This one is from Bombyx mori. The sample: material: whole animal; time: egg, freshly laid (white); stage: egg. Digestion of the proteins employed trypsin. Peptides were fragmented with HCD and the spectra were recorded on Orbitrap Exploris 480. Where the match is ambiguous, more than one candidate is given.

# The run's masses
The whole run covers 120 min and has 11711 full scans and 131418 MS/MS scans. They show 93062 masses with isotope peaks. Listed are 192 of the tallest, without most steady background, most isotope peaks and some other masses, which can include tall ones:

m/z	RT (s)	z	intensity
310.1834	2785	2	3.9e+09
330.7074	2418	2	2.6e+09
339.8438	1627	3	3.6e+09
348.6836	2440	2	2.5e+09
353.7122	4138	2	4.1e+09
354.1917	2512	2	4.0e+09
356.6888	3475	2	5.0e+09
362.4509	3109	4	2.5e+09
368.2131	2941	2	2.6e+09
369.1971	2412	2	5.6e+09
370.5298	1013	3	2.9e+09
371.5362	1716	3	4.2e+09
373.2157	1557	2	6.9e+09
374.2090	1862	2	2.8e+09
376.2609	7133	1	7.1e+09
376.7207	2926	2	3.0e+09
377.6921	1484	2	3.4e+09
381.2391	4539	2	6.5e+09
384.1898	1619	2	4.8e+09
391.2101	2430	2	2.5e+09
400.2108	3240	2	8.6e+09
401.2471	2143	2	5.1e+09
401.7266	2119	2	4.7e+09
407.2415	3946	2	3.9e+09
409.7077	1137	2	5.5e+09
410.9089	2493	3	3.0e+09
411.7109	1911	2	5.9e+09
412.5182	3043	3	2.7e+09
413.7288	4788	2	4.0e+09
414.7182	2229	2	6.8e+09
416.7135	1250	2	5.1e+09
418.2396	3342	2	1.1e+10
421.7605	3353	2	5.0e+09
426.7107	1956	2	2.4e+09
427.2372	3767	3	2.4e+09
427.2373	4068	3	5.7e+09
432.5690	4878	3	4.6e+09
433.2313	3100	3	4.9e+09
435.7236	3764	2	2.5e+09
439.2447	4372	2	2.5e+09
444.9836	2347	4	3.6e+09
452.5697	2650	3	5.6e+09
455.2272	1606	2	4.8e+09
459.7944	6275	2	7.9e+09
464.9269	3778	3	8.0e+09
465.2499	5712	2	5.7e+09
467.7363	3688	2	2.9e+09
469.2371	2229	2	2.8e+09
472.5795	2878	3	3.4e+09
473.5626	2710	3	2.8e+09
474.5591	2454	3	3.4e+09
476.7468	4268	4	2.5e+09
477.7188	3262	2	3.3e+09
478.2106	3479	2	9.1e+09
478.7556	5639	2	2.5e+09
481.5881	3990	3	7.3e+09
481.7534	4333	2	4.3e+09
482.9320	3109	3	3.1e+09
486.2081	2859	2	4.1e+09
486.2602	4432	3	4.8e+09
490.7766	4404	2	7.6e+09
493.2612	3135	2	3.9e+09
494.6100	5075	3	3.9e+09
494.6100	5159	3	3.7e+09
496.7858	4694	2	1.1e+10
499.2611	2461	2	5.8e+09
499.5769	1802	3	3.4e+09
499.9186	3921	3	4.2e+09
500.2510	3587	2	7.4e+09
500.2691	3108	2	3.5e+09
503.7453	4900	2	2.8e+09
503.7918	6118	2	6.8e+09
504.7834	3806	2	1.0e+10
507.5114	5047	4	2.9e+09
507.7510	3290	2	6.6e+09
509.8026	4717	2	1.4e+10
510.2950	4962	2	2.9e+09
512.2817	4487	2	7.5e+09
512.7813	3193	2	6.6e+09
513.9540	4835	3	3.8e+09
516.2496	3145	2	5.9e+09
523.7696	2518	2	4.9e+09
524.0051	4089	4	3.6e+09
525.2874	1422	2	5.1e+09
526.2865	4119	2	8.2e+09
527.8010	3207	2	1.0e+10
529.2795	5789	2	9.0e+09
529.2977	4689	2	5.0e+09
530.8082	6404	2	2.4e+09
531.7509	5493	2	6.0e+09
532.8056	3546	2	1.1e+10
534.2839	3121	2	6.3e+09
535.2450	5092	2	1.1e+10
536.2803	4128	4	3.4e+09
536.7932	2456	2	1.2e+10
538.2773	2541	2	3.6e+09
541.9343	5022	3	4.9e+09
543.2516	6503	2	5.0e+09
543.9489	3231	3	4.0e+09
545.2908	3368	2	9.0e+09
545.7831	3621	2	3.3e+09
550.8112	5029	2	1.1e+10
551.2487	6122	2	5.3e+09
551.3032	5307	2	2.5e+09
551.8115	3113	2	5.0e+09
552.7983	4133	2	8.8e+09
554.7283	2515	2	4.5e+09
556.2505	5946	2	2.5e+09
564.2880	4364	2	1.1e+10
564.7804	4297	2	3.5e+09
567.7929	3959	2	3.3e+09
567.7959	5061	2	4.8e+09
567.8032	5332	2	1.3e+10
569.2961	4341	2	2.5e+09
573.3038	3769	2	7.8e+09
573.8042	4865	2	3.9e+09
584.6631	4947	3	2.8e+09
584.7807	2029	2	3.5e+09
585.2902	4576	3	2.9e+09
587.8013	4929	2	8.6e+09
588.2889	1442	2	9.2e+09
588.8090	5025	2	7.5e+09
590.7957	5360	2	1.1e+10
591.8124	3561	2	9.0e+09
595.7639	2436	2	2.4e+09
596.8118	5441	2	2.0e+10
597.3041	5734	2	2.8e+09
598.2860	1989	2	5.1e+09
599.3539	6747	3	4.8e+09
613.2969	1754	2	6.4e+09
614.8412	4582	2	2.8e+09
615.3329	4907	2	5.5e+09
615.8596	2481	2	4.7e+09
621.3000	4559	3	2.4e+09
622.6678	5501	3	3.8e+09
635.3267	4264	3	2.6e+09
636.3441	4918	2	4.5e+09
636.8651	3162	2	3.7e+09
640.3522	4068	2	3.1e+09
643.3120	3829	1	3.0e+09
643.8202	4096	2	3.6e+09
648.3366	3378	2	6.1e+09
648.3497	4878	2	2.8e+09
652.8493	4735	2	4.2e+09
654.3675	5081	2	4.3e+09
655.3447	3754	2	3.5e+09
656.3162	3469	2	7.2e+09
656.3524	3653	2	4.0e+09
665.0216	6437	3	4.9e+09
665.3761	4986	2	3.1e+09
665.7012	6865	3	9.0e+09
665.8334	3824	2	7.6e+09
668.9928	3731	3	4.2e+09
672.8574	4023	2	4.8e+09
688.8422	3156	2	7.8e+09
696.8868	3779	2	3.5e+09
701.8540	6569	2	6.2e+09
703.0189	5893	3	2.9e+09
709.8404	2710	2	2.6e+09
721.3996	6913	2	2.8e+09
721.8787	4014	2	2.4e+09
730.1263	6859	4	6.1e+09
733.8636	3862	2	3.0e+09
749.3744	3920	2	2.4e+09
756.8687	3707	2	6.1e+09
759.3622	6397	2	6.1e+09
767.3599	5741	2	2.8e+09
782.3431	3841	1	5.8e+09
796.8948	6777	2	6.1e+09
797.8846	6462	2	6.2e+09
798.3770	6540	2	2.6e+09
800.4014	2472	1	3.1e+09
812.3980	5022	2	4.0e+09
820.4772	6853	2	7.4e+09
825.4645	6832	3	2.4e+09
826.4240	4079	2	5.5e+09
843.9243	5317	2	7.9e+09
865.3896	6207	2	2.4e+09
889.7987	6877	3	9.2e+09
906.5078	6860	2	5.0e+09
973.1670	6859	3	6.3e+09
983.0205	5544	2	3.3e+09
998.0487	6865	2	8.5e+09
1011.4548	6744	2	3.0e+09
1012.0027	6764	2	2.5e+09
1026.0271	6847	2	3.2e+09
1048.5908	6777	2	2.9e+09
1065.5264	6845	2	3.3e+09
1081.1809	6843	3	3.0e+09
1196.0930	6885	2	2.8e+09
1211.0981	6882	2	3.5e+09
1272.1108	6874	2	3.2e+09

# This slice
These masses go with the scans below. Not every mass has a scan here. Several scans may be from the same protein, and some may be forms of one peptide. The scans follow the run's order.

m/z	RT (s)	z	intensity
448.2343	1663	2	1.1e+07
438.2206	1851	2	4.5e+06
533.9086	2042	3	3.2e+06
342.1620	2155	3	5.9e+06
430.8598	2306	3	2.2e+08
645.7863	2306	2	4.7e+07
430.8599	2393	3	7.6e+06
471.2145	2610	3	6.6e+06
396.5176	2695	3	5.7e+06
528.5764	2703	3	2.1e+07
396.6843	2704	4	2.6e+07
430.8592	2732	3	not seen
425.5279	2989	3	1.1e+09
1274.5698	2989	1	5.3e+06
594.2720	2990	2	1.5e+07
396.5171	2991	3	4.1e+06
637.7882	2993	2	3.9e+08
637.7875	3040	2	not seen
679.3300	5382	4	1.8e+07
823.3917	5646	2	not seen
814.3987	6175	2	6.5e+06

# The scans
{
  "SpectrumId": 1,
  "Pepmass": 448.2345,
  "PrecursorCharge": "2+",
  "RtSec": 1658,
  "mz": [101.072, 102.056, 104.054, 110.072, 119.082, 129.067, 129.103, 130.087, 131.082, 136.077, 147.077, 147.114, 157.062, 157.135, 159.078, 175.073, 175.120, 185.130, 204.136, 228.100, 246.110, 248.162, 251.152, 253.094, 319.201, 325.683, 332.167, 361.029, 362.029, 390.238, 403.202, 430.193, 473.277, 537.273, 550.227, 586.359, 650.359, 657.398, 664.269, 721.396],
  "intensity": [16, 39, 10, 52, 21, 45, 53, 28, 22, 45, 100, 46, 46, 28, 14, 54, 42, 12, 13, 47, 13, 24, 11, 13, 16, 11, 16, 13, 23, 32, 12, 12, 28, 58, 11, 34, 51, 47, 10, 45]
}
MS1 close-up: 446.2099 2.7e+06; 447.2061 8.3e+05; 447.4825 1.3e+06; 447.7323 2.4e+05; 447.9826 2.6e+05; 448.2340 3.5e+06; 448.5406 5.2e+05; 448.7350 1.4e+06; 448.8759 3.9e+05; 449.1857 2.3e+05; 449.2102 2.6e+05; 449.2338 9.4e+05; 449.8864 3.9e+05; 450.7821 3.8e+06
Proposed peptides:
  SSALM(+15.99)AATK: very high, 99%
Source protein: Vitellogenin (VG, Q27309)
Annotated peaks: imm M (104.054); y1-H2O+ (129.103); y1-NH3+ (130.087); internal SA-CO (131.082); a2+ (147.077); y1+ (147.114); b2-H2O+ (157.062); internal AL-CO (157.135); internal SA (159.078); b2+ (175.073); internal AL (185.130); b3-H2O+ (228.100); b3+ (246.110); y2+ (248.162); y3+ (319.201); y6++ (325.683); internal ALM(+15.99) (332.167); y4+ (390.238); internal ALM(+15.99)A (403.202); y5-CH4SO+ (473.277); y5+ (537.273); y6-CH4SO+ (586.359); y6+ (650.359); y7-CH4SO+ (657.398); y7+ (721.396)

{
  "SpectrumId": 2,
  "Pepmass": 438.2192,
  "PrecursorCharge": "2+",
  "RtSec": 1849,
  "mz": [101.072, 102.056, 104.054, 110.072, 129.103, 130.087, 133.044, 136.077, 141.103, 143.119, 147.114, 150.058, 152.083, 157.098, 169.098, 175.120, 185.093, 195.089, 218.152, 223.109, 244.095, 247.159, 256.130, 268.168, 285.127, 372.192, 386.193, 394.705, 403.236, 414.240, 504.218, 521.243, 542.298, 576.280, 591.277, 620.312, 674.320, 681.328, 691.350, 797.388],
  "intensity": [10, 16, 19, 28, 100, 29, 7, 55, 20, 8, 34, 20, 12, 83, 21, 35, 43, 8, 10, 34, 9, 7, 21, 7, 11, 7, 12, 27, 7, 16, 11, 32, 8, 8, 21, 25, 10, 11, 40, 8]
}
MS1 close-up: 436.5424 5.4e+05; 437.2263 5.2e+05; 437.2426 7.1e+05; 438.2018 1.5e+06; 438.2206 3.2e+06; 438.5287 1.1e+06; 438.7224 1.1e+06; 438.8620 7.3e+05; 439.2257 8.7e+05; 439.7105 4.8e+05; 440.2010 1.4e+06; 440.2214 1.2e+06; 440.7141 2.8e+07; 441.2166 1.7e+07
Proposed peptides:
  SPAVKDQM: very high, 99%
Source protein: Vitellogenin (VG, Q27309)
Annotated peaks: imm Q (101.072); imm M (104.054); y1+ (150.058); a2+ (157.098); b2+ (185.093); b3+ (256.130); internal PAV (268.168); internal KDQ (372.192); y7-NH3++ (386.193); y7++ (394.705); internal AVKD (414.240); y4-NH3+ (504.218); y4+ (521.243); y5+ (620.312); y6-NH3+ (674.320); y6+ (691.350)

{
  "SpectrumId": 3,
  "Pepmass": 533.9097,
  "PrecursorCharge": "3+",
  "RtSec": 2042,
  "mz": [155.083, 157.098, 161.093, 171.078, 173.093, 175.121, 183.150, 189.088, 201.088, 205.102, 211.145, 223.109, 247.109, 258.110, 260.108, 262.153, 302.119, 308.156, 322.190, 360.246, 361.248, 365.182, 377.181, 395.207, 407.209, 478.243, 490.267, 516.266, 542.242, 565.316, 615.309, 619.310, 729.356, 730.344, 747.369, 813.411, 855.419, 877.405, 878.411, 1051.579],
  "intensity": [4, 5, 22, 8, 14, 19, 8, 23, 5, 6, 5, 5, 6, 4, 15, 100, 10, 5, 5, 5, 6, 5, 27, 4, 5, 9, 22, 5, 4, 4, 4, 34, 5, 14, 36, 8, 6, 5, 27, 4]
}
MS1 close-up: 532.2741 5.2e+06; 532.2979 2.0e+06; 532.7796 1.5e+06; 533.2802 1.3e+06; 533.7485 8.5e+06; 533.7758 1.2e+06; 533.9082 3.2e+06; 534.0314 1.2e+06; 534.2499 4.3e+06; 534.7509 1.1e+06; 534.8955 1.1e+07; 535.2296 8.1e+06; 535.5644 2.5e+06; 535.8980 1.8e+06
Proposed peptides:
  TAHSYYPTHM(+15.99)YGR: low, 55%
Source protein: Vitellogenin (VG, Q27309), if the peptide is right
Annotated peaks: b2-H2O+ (155.083); b2+ (173.093); y1+ (175.121); y3+ (395.207); y4-CH4SO+ (478.243); y4+ (542.242); y5-CH4SO+ (615.309); y7-CH4SO+ (813.411); y7+ (877.405)

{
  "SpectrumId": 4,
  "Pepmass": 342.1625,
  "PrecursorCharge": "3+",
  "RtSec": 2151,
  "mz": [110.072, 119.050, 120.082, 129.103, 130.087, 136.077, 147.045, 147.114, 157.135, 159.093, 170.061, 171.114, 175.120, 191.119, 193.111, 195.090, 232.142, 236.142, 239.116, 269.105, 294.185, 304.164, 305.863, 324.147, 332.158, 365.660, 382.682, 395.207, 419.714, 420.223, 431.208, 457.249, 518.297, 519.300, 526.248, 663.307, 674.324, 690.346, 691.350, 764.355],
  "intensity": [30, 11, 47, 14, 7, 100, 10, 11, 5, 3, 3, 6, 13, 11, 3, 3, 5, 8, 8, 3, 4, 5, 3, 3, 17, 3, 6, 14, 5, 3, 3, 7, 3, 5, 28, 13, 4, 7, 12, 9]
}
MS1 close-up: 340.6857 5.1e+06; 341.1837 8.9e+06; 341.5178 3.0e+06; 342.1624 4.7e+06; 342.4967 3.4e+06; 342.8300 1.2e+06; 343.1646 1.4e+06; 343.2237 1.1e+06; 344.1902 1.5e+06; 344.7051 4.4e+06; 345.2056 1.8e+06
Proposed peptides:
  YPTHMYGR: very high, 99%
Source protein: Vitellogenin (VG, Q27309)
Annotated peaks: imm H (110.072); imm Y (136.077); y1+ (175.120); y2+ (232.142); internal TH (239.116); y5++ (332.158); y6++ (382.682); y3+ (395.207); y7++ (431.208); y4+ (526.248); y5+ (663.307); y6+ (764.355)

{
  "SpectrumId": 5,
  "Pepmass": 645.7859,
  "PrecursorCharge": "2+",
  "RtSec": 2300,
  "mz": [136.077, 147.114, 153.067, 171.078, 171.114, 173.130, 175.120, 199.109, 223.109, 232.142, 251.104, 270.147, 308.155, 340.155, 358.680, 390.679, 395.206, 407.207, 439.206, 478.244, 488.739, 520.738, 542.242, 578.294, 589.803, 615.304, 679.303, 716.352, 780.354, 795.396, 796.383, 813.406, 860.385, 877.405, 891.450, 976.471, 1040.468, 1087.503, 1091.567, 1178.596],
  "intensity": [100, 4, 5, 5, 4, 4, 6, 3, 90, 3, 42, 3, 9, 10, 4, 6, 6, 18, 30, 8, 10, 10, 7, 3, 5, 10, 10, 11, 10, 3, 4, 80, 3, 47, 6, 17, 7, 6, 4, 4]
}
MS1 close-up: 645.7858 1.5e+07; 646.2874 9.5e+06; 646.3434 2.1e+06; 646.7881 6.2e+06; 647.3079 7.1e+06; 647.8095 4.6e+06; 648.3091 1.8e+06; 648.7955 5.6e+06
Against scan 4, the neutral mass is about 266.09 Da heavier. Recurring here: that scan's y1+, y2+ and y3+.
Proposed peptides:
  SYYPTHM(+15.99)YGR: very high, 99%
Source protein: Vitellogenin (VG, Q27309)
Annotated peaks: imm Y (136.077); internal PT-CO (171.114); y1+ (175.120); internal PT (199.109); a2+ (223.109); y2+ (232.142); b2+ (251.104); y5-CH4SO++ (308.155); y5++ (340.155); y6-CH4SO++ (358.680); y6++ (390.679); y3+ (395.206); y7-CH4SO++ (407.207); y7++ (439.206); y4-CH4SO+ (478.244); y8-CH4SO++ (488.739); y8++ (520.738); y4+ (542.242); y5-CH4SO+ (615.304); y5+ (679.303); y6-CH4SO+ (716.352); y6+ (780.354); y7-CH4SO+ (813.406); y7-NH3+ (860.385); y7+ (877.405); y8-CH4SO+ (976.471); y8+ (1040.468)

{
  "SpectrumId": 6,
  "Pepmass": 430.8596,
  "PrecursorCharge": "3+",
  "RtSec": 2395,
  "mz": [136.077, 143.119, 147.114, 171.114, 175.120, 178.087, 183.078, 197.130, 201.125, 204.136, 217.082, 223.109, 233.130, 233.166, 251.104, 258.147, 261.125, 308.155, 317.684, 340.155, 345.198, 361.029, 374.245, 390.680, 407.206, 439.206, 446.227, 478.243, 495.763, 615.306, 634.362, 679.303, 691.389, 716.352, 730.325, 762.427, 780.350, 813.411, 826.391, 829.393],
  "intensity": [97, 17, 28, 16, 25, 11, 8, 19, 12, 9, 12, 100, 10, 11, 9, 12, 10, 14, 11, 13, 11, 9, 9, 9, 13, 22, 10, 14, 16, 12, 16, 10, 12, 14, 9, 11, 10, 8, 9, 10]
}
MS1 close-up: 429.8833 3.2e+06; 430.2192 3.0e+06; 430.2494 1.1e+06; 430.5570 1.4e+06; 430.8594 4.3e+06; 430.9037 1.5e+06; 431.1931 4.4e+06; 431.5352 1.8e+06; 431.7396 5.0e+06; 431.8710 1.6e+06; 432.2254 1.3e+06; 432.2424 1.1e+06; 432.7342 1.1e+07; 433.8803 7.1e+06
Same neutral mass as scan 5, at another charge, but 2 min later. Shared peaks include that scan's b2+, y1+, y5+, y5++, y6+, y6++ and y7++.
Proposed peptides:
  SYYPTHM(+15.99)YGR: high, 90%
  SYYPTH(+15.99)MYGR: very low, 5%
Source protein: Vitellogenin (VG, Q27309)
Annotated peaks under the best match: imm Y (136.077); y1+ (175.120); a2+ (223.109); internal YP-CO (233.130); b2+ (251.104); internal YP (261.125); y5-CH4SO++ (308.155); y5++ (340.155); y6++ (390.680); y7-CH4SO++ (407.206); y7++ (439.206); y4-CH4SO+ (478.243); y5-CH4SO+ (615.306); y5+ (679.303); y6-CH4SO+ (716.352); y6+ (780.350); y7-CH4SO+ (813.411)

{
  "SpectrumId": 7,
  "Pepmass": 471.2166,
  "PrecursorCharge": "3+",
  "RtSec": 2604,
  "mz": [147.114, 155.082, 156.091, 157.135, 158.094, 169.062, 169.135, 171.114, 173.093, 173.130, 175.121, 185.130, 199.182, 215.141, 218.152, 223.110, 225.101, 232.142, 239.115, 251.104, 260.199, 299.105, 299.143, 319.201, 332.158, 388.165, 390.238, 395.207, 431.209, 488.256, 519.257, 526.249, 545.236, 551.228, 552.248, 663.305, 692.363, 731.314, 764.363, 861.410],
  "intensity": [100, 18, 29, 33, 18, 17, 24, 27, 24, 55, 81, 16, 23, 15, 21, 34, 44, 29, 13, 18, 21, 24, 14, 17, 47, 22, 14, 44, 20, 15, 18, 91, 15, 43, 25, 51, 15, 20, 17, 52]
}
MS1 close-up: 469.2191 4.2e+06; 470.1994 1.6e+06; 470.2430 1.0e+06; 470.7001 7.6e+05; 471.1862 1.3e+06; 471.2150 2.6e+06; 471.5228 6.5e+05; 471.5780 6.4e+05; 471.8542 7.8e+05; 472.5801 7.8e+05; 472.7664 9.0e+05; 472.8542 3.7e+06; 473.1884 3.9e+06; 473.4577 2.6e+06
Compared with scan 4, the neutral mass is about 387.16 Da heavier. Recurring here: that scan's y1+, y2+, y3+, y4+, y5+, y5++, y6+ and y7++.
Proposed peptides:
  HSYYPTHMYGR: very high, 99%
Source protein: Vitellogenin (VG, Q27309)
Annotated peaks: y1-NH3+ (158.094); y1+ (175.121); internal SY-CO (223.110); b2+ (225.101); y2+ (232.142); internal TH (239.115); internal SY (251.104); y5++ (332.158); b3+ (388.165); y3+ (395.207); y7++ (431.209); y4+ (526.249); b4+ (551.228); y5+ (663.305); b6-H2O+ (731.314); y6+ (764.363); y7+ (861.410)

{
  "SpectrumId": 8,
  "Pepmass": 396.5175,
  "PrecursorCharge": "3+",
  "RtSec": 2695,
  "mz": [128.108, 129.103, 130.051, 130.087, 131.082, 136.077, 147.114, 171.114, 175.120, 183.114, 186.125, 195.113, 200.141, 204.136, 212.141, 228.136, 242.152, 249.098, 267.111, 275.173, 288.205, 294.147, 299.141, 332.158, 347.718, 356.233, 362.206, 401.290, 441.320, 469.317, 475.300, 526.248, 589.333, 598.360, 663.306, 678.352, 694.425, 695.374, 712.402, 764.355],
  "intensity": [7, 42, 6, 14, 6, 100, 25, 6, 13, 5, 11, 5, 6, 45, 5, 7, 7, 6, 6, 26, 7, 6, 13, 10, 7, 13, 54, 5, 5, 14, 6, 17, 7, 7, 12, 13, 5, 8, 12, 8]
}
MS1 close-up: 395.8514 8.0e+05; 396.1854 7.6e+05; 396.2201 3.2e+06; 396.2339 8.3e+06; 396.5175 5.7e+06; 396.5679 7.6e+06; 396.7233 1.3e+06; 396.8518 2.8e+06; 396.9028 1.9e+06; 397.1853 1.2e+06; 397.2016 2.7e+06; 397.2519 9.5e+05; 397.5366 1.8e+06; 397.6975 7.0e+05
Relative to scan 4, this peptide measures about 163.06 Da heavier. Shared peaks include scan 4's y1+, y4+, y5+, y5++ and y6+.
Proposed peptides:
  YYPTHMYGR: moderate, 75%
Source protein: Vitellogenin (VG, Q27309), if the peptide is right
Annotated peaks: imm Y (136.077); y1+ (175.120); a2+ (299.141); y5++ (332.158); y4+ (526.248); y5+ (663.306); y6+ (764.355)

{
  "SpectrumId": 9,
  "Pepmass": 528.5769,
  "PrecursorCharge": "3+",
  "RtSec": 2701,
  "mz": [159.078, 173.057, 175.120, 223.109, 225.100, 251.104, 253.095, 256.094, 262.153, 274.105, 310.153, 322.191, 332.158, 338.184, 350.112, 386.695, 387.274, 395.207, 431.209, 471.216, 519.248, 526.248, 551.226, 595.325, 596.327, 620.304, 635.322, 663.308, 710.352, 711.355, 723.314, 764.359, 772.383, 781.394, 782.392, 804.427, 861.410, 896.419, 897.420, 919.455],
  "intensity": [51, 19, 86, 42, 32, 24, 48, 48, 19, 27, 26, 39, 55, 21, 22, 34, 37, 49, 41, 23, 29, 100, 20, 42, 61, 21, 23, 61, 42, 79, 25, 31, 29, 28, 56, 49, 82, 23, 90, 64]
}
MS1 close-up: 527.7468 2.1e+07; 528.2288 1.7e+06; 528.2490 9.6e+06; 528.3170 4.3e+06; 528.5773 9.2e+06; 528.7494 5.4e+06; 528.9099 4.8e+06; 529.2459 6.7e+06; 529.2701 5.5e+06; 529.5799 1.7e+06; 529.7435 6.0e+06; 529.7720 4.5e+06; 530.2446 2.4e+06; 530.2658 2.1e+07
Relative to scan 7, this peptide measures about 172.08 Da heavier. Shared peaks include that scan's y1+, y3+, y4+, y5+, y5++, y6+, y7+ and y7++. Shifted by that mass: that scan's b4+ to 723.314 (b6+ here).
Proposed peptides:
  TAHSYYPTHMYGR: very high, 99%
Source protein: Vitellogenin (VG, Q27309)
Annotated peaks: y1+ (175.120); b3+ (310.153); y5++ (332.158); y3+ (395.207); y7++ (431.209); y11+++ (471.216); y4+ (526.248); internal HSYY (551.226); y5+ (663.308); b6+ (723.314); y6+ (764.359); y7+ (861.410)

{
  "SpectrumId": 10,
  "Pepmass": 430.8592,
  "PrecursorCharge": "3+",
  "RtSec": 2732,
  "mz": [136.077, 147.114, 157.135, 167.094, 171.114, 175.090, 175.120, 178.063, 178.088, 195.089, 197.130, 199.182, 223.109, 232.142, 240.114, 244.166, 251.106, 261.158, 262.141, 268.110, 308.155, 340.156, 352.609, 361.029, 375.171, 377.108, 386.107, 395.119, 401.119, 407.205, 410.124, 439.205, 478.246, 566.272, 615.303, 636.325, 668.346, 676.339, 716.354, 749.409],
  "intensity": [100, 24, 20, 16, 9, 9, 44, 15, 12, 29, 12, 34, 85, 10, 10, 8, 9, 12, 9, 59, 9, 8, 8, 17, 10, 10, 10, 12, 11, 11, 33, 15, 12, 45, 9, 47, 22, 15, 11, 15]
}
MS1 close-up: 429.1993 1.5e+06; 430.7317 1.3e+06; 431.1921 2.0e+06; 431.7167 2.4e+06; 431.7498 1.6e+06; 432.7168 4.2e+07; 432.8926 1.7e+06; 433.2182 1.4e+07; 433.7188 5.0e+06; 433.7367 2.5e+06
Same precursor as scan 6, but 6 min later. The peaks in common include scan 6's b2+, y1+, y5++ and y7++.
Proposed peptides:
  SYYPTHM(+15.99)YGR: moderate, 70%
Source protein: Vitellogenin (VG, Q27309), if the peptide is right
Annotated peaks: imm Y (136.077); y1+ (175.120); a2+ (223.109); y2+ (232.142); b2+ (251.106); y5-CH4SO++ (308.155); y5++ (340.156); b6++ (375.171); y7-CH4SO++ (407.205); y7++ (439.205); y4-CH4SO+ (478.246); y5-CH4SO+ (615.303); y6-CH4SO+ (716.354)

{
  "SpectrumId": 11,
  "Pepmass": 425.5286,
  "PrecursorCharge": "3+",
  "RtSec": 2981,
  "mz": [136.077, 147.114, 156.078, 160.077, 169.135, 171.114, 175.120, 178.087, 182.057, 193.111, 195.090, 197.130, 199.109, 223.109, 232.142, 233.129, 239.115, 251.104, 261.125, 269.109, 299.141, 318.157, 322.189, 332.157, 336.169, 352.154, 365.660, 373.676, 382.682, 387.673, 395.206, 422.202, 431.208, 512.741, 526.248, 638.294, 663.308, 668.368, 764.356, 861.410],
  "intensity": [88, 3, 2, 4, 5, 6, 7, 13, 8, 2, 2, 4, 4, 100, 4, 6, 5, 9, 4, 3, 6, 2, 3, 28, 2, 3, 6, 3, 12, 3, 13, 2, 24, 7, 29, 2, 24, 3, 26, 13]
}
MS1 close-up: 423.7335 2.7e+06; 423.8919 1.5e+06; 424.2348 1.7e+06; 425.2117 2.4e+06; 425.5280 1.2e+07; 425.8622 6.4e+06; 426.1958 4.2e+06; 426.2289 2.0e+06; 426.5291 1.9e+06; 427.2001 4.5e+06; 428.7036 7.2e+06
Against scan 6, this peptide measures about 15.99 Da lighter. Shared peaks include scan 6's b2+ and y1+. Moved by the same mass, divided by the ion's charge: that scan's y5+ to 663.308, y5++ to 332.157, y6+ to 764.356, y6++ to 382.682, y7++ to 431.208.
Proposed peptides:
  SYYPTHMYGR: very high, 99%
Source protein: Vitellogenin (VG, Q27309)
Annotated peaks: imm Y (136.077); internal PT-CO (171.114); y1+ (175.120); internal PT (199.109); a2+ (223.109); y2+ (232.142); internal YP-CO (233.129); internal TH (239.115); b2+ (251.104); internal YP (261.125); internal HM (269.109); internal PTH-H2O (318.157); y5++ (332.157); internal PTH (336.169); y6-H2O++ (373.676); y6++ (382.682); y3+ (395.206); y7-H2O++ (422.202); y7++ (431.208); y8++ (512.741); y4+ (526.248); y5+ (663.308); y6+ (764.356); y7+ (861.410)

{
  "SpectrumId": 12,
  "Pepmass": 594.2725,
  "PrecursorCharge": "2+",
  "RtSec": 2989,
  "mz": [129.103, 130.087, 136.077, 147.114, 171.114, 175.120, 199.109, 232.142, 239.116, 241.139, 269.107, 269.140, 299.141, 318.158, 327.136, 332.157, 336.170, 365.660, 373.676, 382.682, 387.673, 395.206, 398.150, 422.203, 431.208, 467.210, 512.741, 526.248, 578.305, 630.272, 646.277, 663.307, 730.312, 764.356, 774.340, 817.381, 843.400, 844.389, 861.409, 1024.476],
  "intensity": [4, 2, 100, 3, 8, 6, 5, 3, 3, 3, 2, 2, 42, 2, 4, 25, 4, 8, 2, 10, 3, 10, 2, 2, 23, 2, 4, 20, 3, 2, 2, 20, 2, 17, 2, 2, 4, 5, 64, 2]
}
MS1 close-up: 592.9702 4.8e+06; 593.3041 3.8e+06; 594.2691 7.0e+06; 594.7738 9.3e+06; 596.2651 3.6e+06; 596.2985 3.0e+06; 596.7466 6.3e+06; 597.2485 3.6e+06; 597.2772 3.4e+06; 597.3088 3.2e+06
Compared with scan 11, this peptide measures about 87.03 Da lighter. The two peak together, so the shorter may have broken off the longer in the ion source. Recurring here: that scan's y4+, y5+, y5++, y6+, y6++, y7+, y7++ and y8++.
Proposed peptides:
  YYPTHMYGR: very high, 99%
Source protein: Vitellogenin (VG, Q27309)
Annotated peaks: imm Y (136.077); internal PT-CO (171.114); y1+ (175.120); internal PT (199.109); y2+ (232.142); internal TH (239.116); internal HM (269.107); a2+ (299.141); internal PTH-H2O (318.158); b2+ (327.136); y5++ (332.157); internal PTH (336.170); y6-H2O++ (373.676); y6++ (382.682); y3+ (395.206); y7-H2O++ (422.203); y7++ (431.208); internal PTHM (467.210); y8++ (512.741); y4+ (526.248); internal PTHMY (630.272); y5-NH3+ (646.277); y5+ (663.307); y6+ (764.356); y7-H2O+ (843.400); y7-NH3+ (844.389); y7+ (861.409); y8+ (1024.476)

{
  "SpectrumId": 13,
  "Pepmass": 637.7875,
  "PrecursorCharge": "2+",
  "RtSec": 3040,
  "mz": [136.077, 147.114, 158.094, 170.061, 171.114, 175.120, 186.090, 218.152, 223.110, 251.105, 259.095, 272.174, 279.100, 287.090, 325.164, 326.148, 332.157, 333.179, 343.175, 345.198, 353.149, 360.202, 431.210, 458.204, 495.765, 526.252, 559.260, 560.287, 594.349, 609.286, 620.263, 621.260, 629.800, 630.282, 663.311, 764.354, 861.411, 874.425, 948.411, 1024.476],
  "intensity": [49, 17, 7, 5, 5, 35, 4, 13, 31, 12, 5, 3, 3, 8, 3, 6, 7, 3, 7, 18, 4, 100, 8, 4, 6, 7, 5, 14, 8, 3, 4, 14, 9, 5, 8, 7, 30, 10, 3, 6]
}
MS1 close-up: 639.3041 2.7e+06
Same neutral mass as scan 11, in a different charge state. Recurring here: that scan's b2+, y1+, y4+, y5+, y5++, y6+, y7+ and y7++.
Proposed peptides:
  SYYPTHMYGR: very high, 99%
Source protein: Vitellogenin (VG, Q27309)
Annotated peaks: imm Y (136.077); y1-NH3+ (158.094); y1+ (175.120); a2+ (223.110); b2+ (251.105); y5++ (332.157); y7++ (431.210); y4+ (526.252); y5+ (663.311); y6+ (764.354); y7+ (861.411); y8+ (1024.476)

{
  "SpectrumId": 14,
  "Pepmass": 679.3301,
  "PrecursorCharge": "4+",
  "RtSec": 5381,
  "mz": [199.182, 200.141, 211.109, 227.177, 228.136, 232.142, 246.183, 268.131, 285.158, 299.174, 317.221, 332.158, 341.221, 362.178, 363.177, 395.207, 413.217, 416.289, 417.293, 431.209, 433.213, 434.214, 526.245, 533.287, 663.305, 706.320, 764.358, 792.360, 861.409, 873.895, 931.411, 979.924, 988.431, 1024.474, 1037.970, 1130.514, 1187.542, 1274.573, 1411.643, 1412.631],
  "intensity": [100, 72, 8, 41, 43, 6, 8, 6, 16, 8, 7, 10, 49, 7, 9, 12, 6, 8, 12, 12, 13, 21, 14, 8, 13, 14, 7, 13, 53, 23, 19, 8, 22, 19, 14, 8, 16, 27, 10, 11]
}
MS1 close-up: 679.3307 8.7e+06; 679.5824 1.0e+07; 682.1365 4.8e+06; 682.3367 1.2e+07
Proposed peptides:
  LINLGQVNN(+0.98)YTAHSYYPTHMYGR as its M+1 isotope: moderate, 80%
  LINLGQVN(+0.98)NYTAHSYYPTHMYGR as its M+1 isotope: very low, 5%
Source protein: Vitellogenin (VG, Q27309)
Annotated peaks under the best match: a2+ (199.182); internal IN-CO (200.141); b2+ (227.177); internal IN (228.136); y2+ (232.142); internal NLG (285.158); internal LGQ (299.174); y5++ (332.158); b3+ (341.221); y3+ (395.207); internal NLGQ (413.217); y7++ (431.209); y4+ (526.245); y5+ (663.305); y11++ (706.320); y6+ (764.358); y13++ (792.360); y7+ (861.409); y14++ (873.895); y15++ (931.411); y16-NH3++ (979.924); y16++ (988.431); y8+ (1024.474); y17++ (1037.970); y19++ (1130.514); y9+ (1187.542); y10+ (1274.573); y11+ (1411.643)

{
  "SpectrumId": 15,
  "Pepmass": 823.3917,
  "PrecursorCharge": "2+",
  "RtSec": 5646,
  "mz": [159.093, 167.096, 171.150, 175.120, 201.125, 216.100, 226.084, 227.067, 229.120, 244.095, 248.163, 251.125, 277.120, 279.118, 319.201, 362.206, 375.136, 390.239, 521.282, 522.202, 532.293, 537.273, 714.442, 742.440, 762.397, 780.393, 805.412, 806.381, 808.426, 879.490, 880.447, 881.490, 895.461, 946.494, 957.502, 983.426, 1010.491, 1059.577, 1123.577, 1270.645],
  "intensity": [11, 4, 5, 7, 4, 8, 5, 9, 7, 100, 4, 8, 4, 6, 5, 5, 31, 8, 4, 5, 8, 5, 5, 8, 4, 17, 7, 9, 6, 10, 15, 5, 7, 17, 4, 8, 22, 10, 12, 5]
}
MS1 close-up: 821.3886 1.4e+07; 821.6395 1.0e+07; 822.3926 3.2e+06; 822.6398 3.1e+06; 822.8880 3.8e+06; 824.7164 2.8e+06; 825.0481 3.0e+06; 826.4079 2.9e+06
Proposed peptides:
  DQMFLN(+0.98)SSALM(+15.99)AATK as its M+1 isotope: high, 90%
Source protein: Vitellogenin (VG, Q27309)
Annotated peaks: internal LN(+0.98)-CO (201.125); a2+ (216.100); b2-H2O+ (226.084); b2-NH3+ (227.067); internal LN(+0.98) (229.120); b2+ (244.095); y2+ (248.163); internal MF-CO (251.125); internal MF (279.118); y3+ (319.201); b3+ (375.136); y4+ (390.239); b4+ (522.202); y5+ (537.273); y8+ (808.426); y9+ (895.461); y10-CH4SO+ (946.494); y10+ (1010.491); y11-CH4SO+ (1059.577); y11+ (1123.577); y12+ (1270.645)

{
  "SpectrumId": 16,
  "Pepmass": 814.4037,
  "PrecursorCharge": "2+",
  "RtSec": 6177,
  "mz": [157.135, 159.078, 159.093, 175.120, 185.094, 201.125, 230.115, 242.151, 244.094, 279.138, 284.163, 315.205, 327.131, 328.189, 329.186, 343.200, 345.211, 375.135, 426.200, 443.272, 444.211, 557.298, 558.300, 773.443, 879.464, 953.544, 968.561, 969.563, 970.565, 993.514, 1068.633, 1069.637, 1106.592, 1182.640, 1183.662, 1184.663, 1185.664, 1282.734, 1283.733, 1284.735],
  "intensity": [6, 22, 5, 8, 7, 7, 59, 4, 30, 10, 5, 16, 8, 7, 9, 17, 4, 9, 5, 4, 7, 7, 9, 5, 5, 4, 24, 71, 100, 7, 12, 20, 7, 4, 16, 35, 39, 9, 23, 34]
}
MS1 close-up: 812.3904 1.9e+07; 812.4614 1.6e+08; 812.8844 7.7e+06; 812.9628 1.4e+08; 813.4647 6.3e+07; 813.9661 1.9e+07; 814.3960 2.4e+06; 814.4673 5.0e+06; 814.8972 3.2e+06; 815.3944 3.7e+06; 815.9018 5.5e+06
Proposed peptides:
  DQMFLNSSALMAATK: high, 90%
Source protein: Vitellogenin (VG, Q27309)
Annotated peaks: b2+ (244.094); b3+ (375.135); y9+ (879.464); y10+ (993.514); y11+ (1106.592)

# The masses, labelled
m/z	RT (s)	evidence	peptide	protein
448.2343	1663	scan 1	SSALM(+15.99)AATK	VG
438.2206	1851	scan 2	SPAVKDQM	VG
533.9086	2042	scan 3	TAHSYYPTHM(+15.99)YGR (uncertain)	VG, if the peptide is right
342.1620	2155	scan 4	YPTHMYGR	VG
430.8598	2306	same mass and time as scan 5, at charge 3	SYYPTHM(+15.99)YGR	VG
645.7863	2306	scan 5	SYYPTHM(+15.99)YGR	VG
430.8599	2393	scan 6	SYYPTHM(+15.99)YGR (site uncertain)	VG
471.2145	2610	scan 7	HSYYPTHMYGR	VG
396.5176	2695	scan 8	YYPTHMYGR (uncertain)	VG, if the peptide is right
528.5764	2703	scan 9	TAHSYYPTHMYGR	VG
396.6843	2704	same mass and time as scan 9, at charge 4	TAHSYYPTHMYGR	VG
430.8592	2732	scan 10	SYYPTHM(+15.99)YGR (uncertain)	VG, if the peptide is right
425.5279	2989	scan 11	SYYPTHMYGR	VG
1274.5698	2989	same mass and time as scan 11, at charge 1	SYYPTHMYGR	VG
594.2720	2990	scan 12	YYPTHMYGR	VG
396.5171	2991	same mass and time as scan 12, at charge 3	YYPTHMYGR	VG
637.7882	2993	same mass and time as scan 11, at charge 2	SYYPTHMYGR	VG
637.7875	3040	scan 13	SYYPTHMYGR	VG
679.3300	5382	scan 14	LINLGQVNN(+0.98)YTAHSYYPTHMYGR as its M+1 isotope (uncertain)	VG
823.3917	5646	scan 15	DQMFLN(+0.98)SSALM(+15.99)AATK as its M+1 isotope	VG
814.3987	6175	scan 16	DQMFLNSSALMAATK	VG

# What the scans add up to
- Scans 1, 2, 4, 5, 6, 7, 9, 11, 12, 13, 14, 15 and 16: 9 peptides of Vitellogenin (VG, Q27309). These scans cover residues 559-601 of its 1782 residues. Scans 3, 8 and 10 may belong here too.